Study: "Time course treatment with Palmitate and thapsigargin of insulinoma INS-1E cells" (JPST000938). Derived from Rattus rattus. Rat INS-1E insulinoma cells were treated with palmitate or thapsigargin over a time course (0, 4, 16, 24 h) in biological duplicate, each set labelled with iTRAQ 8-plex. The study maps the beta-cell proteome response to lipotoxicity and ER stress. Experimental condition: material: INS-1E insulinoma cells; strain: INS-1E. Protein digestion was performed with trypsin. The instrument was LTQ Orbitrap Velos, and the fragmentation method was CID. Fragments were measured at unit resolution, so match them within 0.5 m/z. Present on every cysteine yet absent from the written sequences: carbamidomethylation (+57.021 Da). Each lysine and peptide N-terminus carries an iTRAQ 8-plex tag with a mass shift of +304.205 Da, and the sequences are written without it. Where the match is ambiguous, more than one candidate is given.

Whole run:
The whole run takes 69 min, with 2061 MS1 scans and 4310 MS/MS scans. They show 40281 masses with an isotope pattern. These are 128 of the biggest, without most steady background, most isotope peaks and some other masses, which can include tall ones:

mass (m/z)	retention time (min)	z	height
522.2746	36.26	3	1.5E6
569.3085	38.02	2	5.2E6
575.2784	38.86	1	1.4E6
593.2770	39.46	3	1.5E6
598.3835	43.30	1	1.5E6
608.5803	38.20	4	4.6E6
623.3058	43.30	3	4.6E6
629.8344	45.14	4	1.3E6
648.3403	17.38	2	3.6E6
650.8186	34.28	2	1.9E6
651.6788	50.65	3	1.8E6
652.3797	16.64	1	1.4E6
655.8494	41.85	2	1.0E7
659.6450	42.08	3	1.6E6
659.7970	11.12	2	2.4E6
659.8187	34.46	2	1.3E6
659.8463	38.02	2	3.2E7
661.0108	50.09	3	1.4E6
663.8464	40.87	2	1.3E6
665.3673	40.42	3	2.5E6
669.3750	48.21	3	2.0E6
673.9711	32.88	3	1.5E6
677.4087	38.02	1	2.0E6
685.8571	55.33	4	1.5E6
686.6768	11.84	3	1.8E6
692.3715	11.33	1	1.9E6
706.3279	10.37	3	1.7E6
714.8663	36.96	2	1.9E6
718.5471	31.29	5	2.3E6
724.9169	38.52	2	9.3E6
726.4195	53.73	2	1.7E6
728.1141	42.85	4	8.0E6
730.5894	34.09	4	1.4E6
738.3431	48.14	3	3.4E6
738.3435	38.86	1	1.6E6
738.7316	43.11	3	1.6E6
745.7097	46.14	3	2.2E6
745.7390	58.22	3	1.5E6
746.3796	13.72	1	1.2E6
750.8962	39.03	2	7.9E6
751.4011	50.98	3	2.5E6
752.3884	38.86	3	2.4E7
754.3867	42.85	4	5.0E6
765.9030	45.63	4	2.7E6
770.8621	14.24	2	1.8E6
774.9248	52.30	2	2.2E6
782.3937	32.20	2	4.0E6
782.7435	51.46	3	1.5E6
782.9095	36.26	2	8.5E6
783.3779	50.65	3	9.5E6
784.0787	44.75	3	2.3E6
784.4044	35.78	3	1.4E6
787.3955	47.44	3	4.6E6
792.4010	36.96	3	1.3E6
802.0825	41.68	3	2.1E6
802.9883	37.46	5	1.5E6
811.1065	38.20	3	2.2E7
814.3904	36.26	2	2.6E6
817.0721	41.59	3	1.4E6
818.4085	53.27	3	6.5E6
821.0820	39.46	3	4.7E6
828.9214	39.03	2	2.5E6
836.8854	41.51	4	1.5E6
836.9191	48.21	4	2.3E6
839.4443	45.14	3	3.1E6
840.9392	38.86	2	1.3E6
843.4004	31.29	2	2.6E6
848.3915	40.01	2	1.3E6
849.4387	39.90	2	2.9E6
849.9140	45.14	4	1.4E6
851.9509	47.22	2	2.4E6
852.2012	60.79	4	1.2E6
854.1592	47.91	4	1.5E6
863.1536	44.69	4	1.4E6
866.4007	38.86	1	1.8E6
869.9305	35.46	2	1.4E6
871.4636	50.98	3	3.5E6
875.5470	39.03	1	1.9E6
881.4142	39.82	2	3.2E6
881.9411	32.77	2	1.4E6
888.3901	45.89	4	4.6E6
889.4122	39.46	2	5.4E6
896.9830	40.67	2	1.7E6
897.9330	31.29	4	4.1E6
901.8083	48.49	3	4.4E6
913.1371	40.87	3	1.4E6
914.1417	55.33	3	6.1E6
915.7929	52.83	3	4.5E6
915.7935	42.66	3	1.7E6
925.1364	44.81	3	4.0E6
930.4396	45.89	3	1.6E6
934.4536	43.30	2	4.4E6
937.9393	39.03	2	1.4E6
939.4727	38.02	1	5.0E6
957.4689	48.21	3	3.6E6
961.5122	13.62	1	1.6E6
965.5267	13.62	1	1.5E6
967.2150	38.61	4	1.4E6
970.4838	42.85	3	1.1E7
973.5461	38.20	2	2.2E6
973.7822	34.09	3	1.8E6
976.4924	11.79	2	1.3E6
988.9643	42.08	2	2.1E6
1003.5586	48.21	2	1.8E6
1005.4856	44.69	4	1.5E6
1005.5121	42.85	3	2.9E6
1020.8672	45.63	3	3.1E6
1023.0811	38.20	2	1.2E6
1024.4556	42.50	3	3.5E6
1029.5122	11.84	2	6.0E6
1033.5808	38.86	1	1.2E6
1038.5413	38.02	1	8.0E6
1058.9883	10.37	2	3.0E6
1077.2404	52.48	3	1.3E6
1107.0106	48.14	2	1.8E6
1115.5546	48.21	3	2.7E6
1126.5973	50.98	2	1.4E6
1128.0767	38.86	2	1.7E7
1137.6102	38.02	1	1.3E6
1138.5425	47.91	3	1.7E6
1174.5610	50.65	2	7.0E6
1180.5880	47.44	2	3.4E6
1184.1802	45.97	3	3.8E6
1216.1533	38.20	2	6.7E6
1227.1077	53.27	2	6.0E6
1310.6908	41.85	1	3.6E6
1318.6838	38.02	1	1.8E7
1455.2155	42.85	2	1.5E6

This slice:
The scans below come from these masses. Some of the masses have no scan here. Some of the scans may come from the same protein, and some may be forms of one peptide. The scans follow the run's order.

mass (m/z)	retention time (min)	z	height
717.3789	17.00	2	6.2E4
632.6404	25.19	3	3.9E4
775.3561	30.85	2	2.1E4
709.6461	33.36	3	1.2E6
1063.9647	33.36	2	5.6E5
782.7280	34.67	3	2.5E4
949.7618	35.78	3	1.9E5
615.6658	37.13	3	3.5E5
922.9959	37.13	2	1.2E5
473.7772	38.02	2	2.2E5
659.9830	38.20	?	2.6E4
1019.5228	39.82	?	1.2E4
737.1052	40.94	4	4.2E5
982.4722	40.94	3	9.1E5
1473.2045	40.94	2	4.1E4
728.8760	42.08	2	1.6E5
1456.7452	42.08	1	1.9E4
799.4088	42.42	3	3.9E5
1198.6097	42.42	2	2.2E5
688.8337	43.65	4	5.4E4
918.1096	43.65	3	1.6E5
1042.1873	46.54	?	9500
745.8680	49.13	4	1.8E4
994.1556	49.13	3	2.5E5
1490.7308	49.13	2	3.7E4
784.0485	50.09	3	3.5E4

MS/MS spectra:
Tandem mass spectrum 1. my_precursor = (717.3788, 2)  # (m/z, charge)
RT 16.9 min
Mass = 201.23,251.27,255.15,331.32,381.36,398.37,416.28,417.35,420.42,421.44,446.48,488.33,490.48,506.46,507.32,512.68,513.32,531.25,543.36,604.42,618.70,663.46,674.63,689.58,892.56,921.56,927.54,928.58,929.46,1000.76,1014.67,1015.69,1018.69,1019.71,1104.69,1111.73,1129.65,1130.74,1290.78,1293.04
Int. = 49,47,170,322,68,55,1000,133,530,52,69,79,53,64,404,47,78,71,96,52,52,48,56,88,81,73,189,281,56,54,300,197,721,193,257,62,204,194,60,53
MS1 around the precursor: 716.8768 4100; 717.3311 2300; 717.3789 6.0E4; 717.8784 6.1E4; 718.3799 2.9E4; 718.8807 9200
Potential peptides: unidentified

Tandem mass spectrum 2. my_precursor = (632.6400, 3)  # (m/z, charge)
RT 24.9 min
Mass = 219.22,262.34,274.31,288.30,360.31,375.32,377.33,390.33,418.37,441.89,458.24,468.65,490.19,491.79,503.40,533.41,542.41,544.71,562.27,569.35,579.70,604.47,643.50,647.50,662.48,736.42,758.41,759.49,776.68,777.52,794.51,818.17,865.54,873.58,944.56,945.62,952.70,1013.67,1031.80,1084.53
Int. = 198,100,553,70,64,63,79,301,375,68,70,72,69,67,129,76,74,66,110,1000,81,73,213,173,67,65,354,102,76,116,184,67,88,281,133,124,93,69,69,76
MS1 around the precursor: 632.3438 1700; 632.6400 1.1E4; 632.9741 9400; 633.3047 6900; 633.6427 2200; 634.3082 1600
Potential peptides: {"LNDM[+15.9949]ASADDGT[-18.0106]LQSR": "60%", "LNDM[+15.9949]ASADD[-18.0106]GTLQSR": "20%", "anything else": "20%"}
From: Ran-binding protein 3 (Ranbp3, A0A8I5ZVI9, Rattus norvegicus), if the peptide is right
What each peak is, assuming the first: 262.34 [y2], 390.33 [y3], 418.37 [b1], 503.40 [y4], 569.35 [b8++ or y5-NH3], 643.50 [y6], 647.50 [b3], 758.41 [y7], 759.49 [y7 iso1], 777.52 [b4-NH3], 794.51 [b4], 818.17 [b13++], 865.54 [b5], 873.58 [y8], 944.56 [y9], 952.70 [b6], 1013.67 [y10-H2O], 1084.53 [y11-H2O]

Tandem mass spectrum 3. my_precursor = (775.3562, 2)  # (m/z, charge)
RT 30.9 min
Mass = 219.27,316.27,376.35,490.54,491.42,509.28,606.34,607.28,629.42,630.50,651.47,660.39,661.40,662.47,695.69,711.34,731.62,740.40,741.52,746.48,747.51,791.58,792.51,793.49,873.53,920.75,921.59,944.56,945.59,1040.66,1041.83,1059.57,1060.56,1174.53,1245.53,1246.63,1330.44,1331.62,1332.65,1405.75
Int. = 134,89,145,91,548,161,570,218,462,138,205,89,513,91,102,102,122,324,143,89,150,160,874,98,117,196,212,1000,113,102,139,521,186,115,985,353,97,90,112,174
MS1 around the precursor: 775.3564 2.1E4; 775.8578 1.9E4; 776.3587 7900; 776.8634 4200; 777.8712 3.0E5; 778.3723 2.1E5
Potential peptides: {"ADDADEFGYSR": "99%"}
From: Staphylococcal nuclease domain-containing protein 1 (Snd1, Q66X93, Rattus norvegicus)
What each peak is: 376.35 [b1], 491.42 [b2], 606.34 [b3], 607.28 [b3 iso1], 629.42 [y5], 630.50 [y5 iso1], 660.39 [b4-NH3], 792.51 [b5], 793.49 [b5 iso1], 873.53 [y7], 921.59 [b6], 944.56 [y8], 945.59 [y8 iso1], 1059.57 [y9], 1060.56 [y9 iso1], 1174.53 [y10]

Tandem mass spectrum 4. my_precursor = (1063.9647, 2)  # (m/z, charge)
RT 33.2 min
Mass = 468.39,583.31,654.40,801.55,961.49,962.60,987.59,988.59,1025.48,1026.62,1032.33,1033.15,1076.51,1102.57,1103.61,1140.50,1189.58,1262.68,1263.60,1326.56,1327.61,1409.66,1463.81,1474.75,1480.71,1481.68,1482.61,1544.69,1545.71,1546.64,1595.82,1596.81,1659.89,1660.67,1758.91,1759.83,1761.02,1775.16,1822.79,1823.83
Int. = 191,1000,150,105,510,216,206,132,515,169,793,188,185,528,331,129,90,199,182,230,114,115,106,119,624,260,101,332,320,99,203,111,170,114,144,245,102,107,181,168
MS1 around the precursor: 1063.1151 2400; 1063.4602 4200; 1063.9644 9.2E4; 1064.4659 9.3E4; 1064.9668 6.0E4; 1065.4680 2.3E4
Potential peptides: {"YDAFGEDSSSAM[+15.9949]GAENR": "90%"}
From: Nucleolar protein 58 (Nop58, Q9QZ86, Rattus norvegicus)
What each peak is: 468.39 [b1], 583.31 [b2], 654.40 [b3], 801.55 [b4], 987.59 [b6], 988.59 [b6 iso1], 1025.48 [y10], 1026.62 [y10 iso1], 1102.57 [b7], 1103.61 [b7 iso1], 1140.50 [y11], 1189.58 [b8], 1326.56 [y13], 1327.61 [y13 iso1], 1544.69 [y15], 1545.71 [y15 iso1], 1659.89 [y16]

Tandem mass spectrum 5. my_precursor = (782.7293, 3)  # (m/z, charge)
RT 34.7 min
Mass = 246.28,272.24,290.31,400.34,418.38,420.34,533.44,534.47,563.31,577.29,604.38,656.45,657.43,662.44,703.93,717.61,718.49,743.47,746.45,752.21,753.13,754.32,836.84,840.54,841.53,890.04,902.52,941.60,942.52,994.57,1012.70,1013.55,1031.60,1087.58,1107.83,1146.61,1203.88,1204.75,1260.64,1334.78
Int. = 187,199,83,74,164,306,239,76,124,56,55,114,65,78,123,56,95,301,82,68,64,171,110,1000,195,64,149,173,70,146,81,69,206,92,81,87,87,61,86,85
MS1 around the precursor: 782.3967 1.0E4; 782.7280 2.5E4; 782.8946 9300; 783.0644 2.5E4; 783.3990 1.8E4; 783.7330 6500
Potential peptides: {"DPSLDTNSSLATPSPSPEAR": "99%"}
From: LIM domain binding 3 (Ldb3, A0A096MJ01, Rattus norvegicus)
What each peak is: 246.28 [y2], 420.34 [b1], 563.31 [y11++], 604.38 [b3], 656.45 [y6], 657.43 [y6 iso1], 717.61 [b4], 743.47 [y7], 754.32 [b12++], 840.54 [y8], 841.53 [y8 iso1], 941.60 [y9], 942.52 [y9 iso1], 994.57 [y10-H2O], 1012.70 [y10], 1334.78 [b10]

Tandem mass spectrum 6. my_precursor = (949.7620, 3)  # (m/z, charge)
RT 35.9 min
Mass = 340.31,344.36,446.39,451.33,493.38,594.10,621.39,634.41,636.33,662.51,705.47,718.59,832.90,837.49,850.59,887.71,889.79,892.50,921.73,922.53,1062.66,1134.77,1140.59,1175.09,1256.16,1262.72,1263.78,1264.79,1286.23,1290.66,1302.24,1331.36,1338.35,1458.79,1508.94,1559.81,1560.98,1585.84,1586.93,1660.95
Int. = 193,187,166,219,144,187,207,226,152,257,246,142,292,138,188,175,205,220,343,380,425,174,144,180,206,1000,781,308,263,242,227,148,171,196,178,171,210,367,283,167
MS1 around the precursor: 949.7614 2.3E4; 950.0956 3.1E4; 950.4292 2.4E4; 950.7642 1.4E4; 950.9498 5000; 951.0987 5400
Potential peptides: {"EGENTQVAEPEACDQM[+15.9949]YESLAR": "45%", "anything else": "55%"}
From: Ubiquinol-cytochrome-c reductase complex assembly factor 2 (Uqcc2, B5DFN3, Rattus norvegicus), if the peptide is right
What each peak is: 446.39 [y4], 1062.66 [b7], 1262.72 [b9], 1263.78 [b9 iso1], 1559.81 [b12], 1585.84 [y13], 1586.93 [y13 iso1]

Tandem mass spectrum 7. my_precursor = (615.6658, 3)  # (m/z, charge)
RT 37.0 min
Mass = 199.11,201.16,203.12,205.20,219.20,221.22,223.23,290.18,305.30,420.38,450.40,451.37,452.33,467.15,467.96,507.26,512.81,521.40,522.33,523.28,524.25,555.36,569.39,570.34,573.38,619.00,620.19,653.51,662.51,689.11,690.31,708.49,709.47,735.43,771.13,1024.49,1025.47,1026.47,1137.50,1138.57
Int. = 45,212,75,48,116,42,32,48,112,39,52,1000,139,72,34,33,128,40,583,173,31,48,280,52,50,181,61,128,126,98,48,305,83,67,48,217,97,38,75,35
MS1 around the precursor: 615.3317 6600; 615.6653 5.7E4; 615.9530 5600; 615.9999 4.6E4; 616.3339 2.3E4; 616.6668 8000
Potential peptides: {"N[+0.9840]SLDCEIVSAK": "99%"}
From: Adenylyl cyclase-associated protein 1 (Cap1, Q08163, Rattus norvegicus)
What each peak is: 305.30 [y3++], 420.38 [b1], 451.37 [y1], 452.33 [y1 iso1], 507.26 [b2], 512.81 [b6++], 522.33 [y2], 523.28 [y2 iso1], 569.39 [b7++], 619.00 [b8++], 653.51 [b9-H2O++], 662.51 [b9++], 689.11 [b10-H2O++], 708.49 [y4], 709.47 [y4 iso1], 735.43 [b4], 1024.49 [b6], 1025.47 [b6 iso1], 1137.50 [b7], 1138.57 [b7 iso1]

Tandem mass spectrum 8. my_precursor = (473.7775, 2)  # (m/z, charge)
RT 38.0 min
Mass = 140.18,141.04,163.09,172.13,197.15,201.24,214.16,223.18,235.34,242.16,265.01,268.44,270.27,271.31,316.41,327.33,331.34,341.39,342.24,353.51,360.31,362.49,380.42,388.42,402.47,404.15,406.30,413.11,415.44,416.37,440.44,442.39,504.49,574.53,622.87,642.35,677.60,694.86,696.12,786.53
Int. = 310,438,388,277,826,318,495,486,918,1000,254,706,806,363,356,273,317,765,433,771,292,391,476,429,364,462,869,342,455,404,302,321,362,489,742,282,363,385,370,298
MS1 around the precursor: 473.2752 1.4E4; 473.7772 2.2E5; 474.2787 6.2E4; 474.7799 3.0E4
Potential peptides: unknown

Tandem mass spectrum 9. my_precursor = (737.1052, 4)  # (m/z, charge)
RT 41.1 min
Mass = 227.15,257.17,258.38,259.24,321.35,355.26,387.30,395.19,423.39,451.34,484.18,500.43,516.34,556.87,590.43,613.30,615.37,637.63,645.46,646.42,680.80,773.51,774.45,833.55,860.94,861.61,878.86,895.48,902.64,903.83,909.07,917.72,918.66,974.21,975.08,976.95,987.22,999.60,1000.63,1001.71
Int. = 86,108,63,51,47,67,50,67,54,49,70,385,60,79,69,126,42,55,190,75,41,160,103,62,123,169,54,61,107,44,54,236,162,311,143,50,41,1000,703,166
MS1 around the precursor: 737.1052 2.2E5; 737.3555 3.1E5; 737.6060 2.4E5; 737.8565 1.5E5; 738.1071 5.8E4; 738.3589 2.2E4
Potential peptides: {"M[+15.9949]AEQHDLETDDDLLPEQEEVIR": "90%"}
From: Proteasome adapter and scaffold protein ECM29 (Ecpas, A0A8I6AH81, Rattus norvegicus)
What each peak is: 500.43 [y8++], 516.34 [y4], 556.87 [y9++], 613.30 [y10++], 645.46 [y5], 646.42 [y5 iso1], 773.51 [y6], 774.45 [y6 iso1], 860.94 [b12++], 902.64 [y7], 903.83 [y7 iso1], 917.72 [b13++], 974.21 [b14++], 999.60 [y8], 1000.63 [y8 iso1]

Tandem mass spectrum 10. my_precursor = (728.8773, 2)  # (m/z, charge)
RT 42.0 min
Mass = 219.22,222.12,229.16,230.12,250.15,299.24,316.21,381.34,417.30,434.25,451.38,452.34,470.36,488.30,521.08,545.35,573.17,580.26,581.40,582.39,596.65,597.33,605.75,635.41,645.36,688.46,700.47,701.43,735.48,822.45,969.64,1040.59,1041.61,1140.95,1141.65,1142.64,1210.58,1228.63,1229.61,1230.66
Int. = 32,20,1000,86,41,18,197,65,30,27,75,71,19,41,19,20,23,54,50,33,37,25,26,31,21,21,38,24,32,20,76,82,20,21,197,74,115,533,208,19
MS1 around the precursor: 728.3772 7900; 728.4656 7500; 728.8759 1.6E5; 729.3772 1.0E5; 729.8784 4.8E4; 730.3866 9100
Potential peptides: {"EATESFATSPL": "99%"}
From: Pyruvate kinase PKLR (Pklr, P12928, Rattus norvegicus)
What each peak is: 229.16 [y2], 316.21 [y3], 417.30 [y4], 434.25 [b1], 470.36 [y5-H2O], 488.30 [y5], 635.41 [y6], 735.48 [b4], 822.45 [b5], 969.64 [b6], 1040.59 [b7], 1041.61 [b7 iso1], 1141.65 [b8], 1142.64 [b8 iso1], 1210.58 [b9-H2O], 1228.63 [b9], 1229.61 [b9 iso1]

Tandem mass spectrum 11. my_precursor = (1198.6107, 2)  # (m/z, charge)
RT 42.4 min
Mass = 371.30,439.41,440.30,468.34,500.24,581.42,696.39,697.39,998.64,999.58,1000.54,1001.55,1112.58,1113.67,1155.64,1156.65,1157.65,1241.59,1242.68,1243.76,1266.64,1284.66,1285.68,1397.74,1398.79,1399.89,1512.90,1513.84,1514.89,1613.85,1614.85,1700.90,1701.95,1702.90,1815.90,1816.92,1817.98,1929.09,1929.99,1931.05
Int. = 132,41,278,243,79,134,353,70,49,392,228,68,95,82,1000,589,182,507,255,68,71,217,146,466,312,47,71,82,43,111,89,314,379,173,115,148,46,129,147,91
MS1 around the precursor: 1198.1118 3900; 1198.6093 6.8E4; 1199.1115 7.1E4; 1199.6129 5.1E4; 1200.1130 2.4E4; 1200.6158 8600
Potential peptides: {"YIDSTDLEPSTLQEEPVR": "99%"}
From: CTP synthase (Ctps1, A0ABK0L143, Rattus norvegicus)
What each peak is: 371.30 [y3], 440.30 [a1], 468.34 [b1], 500.24 [y4], 581.42 [b2], 696.39 [b3], 697.39 [b3 iso1], 999.58 [b6], 1000.54 [b6 iso1], 1112.58 [b7], 1113.67 [b7 iso1], 1155.64 [y10], 1156.65 [y10 iso1], 1241.59 [b8], 1242.68 [b8 iso1], 1266.64 [y11-H2O], 1284.66 [y11], 1285.68 [y11 iso1], 1397.74 [y12], 1398.79 [y12 iso1], 1512.90 [y13], 1513.84 [y13 iso1], 1613.85 [y14], 1614.85 [y14 iso1], 1700.90 [y15], 1701.95 [y15 iso1], 1815.90 [y16], 1816.92 [y16 iso1], 1929.09 [y17], 1929.99 [y17 iso1]

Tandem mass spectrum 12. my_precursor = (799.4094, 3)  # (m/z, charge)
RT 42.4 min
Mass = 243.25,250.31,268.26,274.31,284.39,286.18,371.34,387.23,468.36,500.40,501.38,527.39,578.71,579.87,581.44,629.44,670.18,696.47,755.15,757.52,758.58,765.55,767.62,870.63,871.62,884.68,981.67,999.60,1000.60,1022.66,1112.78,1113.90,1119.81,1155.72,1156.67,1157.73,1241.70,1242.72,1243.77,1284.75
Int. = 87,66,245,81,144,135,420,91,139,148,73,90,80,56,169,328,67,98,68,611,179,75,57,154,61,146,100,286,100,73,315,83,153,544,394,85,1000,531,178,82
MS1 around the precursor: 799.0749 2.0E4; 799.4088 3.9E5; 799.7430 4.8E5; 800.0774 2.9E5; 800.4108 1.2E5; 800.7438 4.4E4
The same neutral mass as scan 11, in a different charge state and at about the same time. Recurring here: that scan's b3, b6, b7, b8, y3, y4, y10 and y11.
Potential peptides: {"YIDSTDLEPSTLQEEPVR": "99%"}
From: CTP synthase (Ctps1, A0ABK0L143, Rattus norvegicus)
What each peak is: 274.31 [y2], 371.34 [y3], 468.36 [b1], 500.40 [y4], 578.71 [y10++], 581.44 [b2], 629.44 [y5], 670.18 [b9++], 696.47 [b3], 755.15 [b11-H2O++], 757.52 [y6], 758.58 [y6 iso1], 765.55 [b4-H2O], 870.63 [y7], 871.62 [y7 iso1], 884.68 [b13++ or b5], 981.67 [b6-H2O], 999.60 [b6], 1000.60 [b6 iso1], 1112.78 [b7], 1113.90 [b7 iso1], 1155.72 [y10], 1156.67 [y10 iso1], 1241.70 [b8], 1242.72 [b8 iso1], 1284.75 [y11]

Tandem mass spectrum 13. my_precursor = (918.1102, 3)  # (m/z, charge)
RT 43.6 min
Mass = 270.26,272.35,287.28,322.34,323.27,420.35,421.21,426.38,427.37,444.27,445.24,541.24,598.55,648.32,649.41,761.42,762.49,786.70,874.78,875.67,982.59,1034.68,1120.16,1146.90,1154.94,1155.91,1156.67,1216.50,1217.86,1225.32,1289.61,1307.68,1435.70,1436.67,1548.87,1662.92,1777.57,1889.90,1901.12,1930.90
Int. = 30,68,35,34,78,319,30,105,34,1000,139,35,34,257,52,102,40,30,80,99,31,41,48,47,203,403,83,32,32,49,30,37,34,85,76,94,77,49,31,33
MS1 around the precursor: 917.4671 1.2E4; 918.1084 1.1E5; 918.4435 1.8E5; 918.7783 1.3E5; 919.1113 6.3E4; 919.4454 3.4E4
Potential peptides: {"DIDLICSNALEYNPDRDPGDR": "90%"}
From: ATPase family AAA domain-containing protein 2 (Atad2, A0A8I5ZNS1, Rattus norvegicus)
What each peak is: 272.35 [y2-H2O], 420.35 [b1], 421.21 [b1 iso1], 426.38 [y4-H2O], 427.37 [y4-H2O iso1], 444.27 [y4], 445.24 [y4 iso1], 541.24 [y5-H2O], 648.32 [b3], 649.41 [b3 iso1], 761.42 [b4], 762.49 [b4 iso1], 874.78 [b5], 1034.68 [b6], 1154.94 [b17++], 1217.86 [b8-H2O], 1548.87 [b11]

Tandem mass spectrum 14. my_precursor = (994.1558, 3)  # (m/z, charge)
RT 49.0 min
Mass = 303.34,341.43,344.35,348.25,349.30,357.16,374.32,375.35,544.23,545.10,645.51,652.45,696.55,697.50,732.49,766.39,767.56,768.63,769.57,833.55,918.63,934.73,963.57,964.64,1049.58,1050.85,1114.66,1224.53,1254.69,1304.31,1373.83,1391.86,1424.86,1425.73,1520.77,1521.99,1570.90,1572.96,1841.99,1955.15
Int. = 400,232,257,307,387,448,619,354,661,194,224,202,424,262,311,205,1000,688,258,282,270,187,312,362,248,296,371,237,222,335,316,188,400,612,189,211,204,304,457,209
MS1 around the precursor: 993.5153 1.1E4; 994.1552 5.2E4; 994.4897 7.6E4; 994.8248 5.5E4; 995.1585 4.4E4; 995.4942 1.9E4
Potential peptides: {"FDSIPVCTSLFGDTSDTTSTGLAQR": "99%"}
From: Psmg4 protein (Psmg4, B2RZB8, Rattus norvegicus)
What each peak is: 303.34 [y2], 374.32 [y3], 544.23 [y5], 545.10 [y5 iso1], 645.51 [y6], 696.55 [y14-H2O++], 732.49 [y7], 767.56 [b4], 833.55 [y8], 934.73 [y9], 963.57 [b6], 1049.58 [y10], 1304.31 [b22++], 1424.86 [b10]

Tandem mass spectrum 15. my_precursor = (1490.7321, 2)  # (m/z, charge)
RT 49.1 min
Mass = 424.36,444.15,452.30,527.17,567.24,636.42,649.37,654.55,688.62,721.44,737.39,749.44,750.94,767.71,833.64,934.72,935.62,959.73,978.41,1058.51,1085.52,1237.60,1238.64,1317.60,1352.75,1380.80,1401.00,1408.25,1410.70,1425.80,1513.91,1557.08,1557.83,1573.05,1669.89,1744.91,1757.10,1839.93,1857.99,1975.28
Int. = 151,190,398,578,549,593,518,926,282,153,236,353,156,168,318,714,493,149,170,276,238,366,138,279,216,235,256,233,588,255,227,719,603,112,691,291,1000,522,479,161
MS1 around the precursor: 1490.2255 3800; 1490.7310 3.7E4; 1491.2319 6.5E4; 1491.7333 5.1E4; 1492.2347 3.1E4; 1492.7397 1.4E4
The same neutral mass as scan 14, at another charge and at about the same time. Shared peaks include that scan's b4, y8 and y9.
Potential peptides: {"FDSIPVCTSLFGDTSDTTSTGLAQR": "99%"}
From: Psmg4 protein (Psmg4, B2RZB8, Rattus norvegicus)
What each peak is: 424.36 [a1], 452.30 [b1], 567.24 [b2], 636.42 [b3-H2O], 654.55 [b3], 749.44 [b4-H2O], 767.71 [b4], 833.64 [y8], 934.72 [y9], 935.62 [y9 iso1], 1237.60 [y12], 1238.64 [y12 iso1], 1352.75 [y13], 1557.08 [y15], 1669.89 [y16], 1757.10 [y17], 1857.99 [y18]

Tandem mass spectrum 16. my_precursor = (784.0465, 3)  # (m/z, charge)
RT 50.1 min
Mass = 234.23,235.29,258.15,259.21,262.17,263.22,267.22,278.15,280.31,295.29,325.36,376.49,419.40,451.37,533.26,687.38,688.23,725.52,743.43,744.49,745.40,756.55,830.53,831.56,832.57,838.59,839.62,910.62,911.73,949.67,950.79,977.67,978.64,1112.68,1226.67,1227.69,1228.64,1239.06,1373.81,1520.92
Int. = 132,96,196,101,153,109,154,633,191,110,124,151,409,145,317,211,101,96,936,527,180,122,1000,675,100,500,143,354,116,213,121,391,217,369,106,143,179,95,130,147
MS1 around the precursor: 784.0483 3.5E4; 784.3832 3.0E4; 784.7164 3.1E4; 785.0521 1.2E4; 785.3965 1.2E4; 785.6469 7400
Potential peptides: {"ATEN[+0.9840]DIYNFFSPLNPM[+15.9949]R": "75%", "ATEN[+0.9840]DIYNFFSPLNP[+15.9949]MR": "15%"}
From: Heterogeneous nuclear ribonucleoprotein H2 (Hnrnph2, Q6AY09, Rattus norvegicus)
What each peak is, assuming the first: 267.22 [y4++], 376.49 [b1], 419.40 [y3], 533.26 [y4], 687.38 [b9++], 725.52 [y6-H2O], 743.43 [y6], 744.49 [y6 iso1], 830.53 [y7], 831.56 [y7 iso1], 949.67 [b6], 950.79 [b6 iso1], 977.67 [y8], 978.64 [y8 iso1], 1112.68 [b7], 1226.67 [b8], 1373.81 [b9], 1520.92 [b10]

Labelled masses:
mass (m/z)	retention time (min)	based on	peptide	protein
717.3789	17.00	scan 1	no label	-
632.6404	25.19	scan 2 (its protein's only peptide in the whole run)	LNDM[+15.9949]ASADDGT[-18.0106]LQSR (uncertain)	Ranbp3, if the peptide is right (rests on one peptide)
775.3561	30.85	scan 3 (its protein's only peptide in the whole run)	ADDADEFGYSR	Snd1 (rests on one peptide)
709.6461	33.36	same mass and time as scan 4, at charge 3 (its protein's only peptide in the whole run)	YDAFGEDSSSAM[+15.9949]GAENR	Nop58 (rests on one peptide)
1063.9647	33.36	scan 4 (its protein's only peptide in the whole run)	YDAFGEDSSSAM[+15.9949]GAENR	Nop58 (rests on one peptide)
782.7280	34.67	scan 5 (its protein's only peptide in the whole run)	DPSLDTNSSLATPSPSPEAR	Ldb3 (rests on one peptide)
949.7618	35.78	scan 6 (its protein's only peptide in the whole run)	EGENTQVAEPEACDQM[+15.9949]YESLAR (only a guess)	Uqcc2, if the peptide is right (rests on one peptide)
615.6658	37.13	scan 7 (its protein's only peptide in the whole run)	N[+0.9840]SLDCEIVSAK	Cap1 (rests on one peptide)
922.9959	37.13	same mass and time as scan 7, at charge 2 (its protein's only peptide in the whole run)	N[+0.9840]SLDCEIVSAK	Cap1 (rests on one peptide)
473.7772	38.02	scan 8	no label	-
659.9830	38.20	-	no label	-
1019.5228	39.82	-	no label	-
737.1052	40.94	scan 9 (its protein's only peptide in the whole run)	M[+15.9949]AEQHDLETDDDLLPEQEEVIR	Ecpas (rests on one peptide)
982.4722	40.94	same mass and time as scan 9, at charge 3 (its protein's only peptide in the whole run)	M[+15.9949]AEQHDLETDDDLLPEQEEVIR	Ecpas (rests on one peptide)
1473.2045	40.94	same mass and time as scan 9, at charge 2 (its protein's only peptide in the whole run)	M[+15.9949]AEQHDLETDDDLLPEQEEVIR	Ecpas (rests on one peptide)
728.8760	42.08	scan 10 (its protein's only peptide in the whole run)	EATESFATSPL	Pklr (rests on one peptide)
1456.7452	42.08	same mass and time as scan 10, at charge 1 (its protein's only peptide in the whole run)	EATESFATSPL	Pklr (rests on one peptide)
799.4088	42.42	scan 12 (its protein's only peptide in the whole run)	YIDSTDLEPSTLQEEPVR	Ctps1 (rests on one peptide)
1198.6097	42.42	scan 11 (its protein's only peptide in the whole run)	YIDSTDLEPSTLQEEPVR	Ctps1 (rests on one peptide)
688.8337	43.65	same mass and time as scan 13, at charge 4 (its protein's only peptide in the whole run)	DIDLICSNALEYNPDRDPGDR	Atad2 (rests on one peptide)
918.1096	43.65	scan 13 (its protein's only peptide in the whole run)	DIDLICSNALEYNPDRDPGDR	Atad2 (rests on one peptide)
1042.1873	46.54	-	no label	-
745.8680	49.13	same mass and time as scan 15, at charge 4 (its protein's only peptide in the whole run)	FDSIPVCTSLFGDTSDTTSTGLAQR	Psmg4 (rests on one peptide)
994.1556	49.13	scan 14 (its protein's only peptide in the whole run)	FDSIPVCTSLFGDTSDTTSTGLAQR	Psmg4 (rests on one peptide)
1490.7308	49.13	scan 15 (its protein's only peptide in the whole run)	FDSIPVCTSLFGDTSDTTSTGLAQR	Psmg4 (rests on one peptide)
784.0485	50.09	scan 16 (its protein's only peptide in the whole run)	ATEN[+0.9840]DIYNFFSPLNPM[+15.9949]R (site uncertain)	Hnrnph2 (rests on one peptide)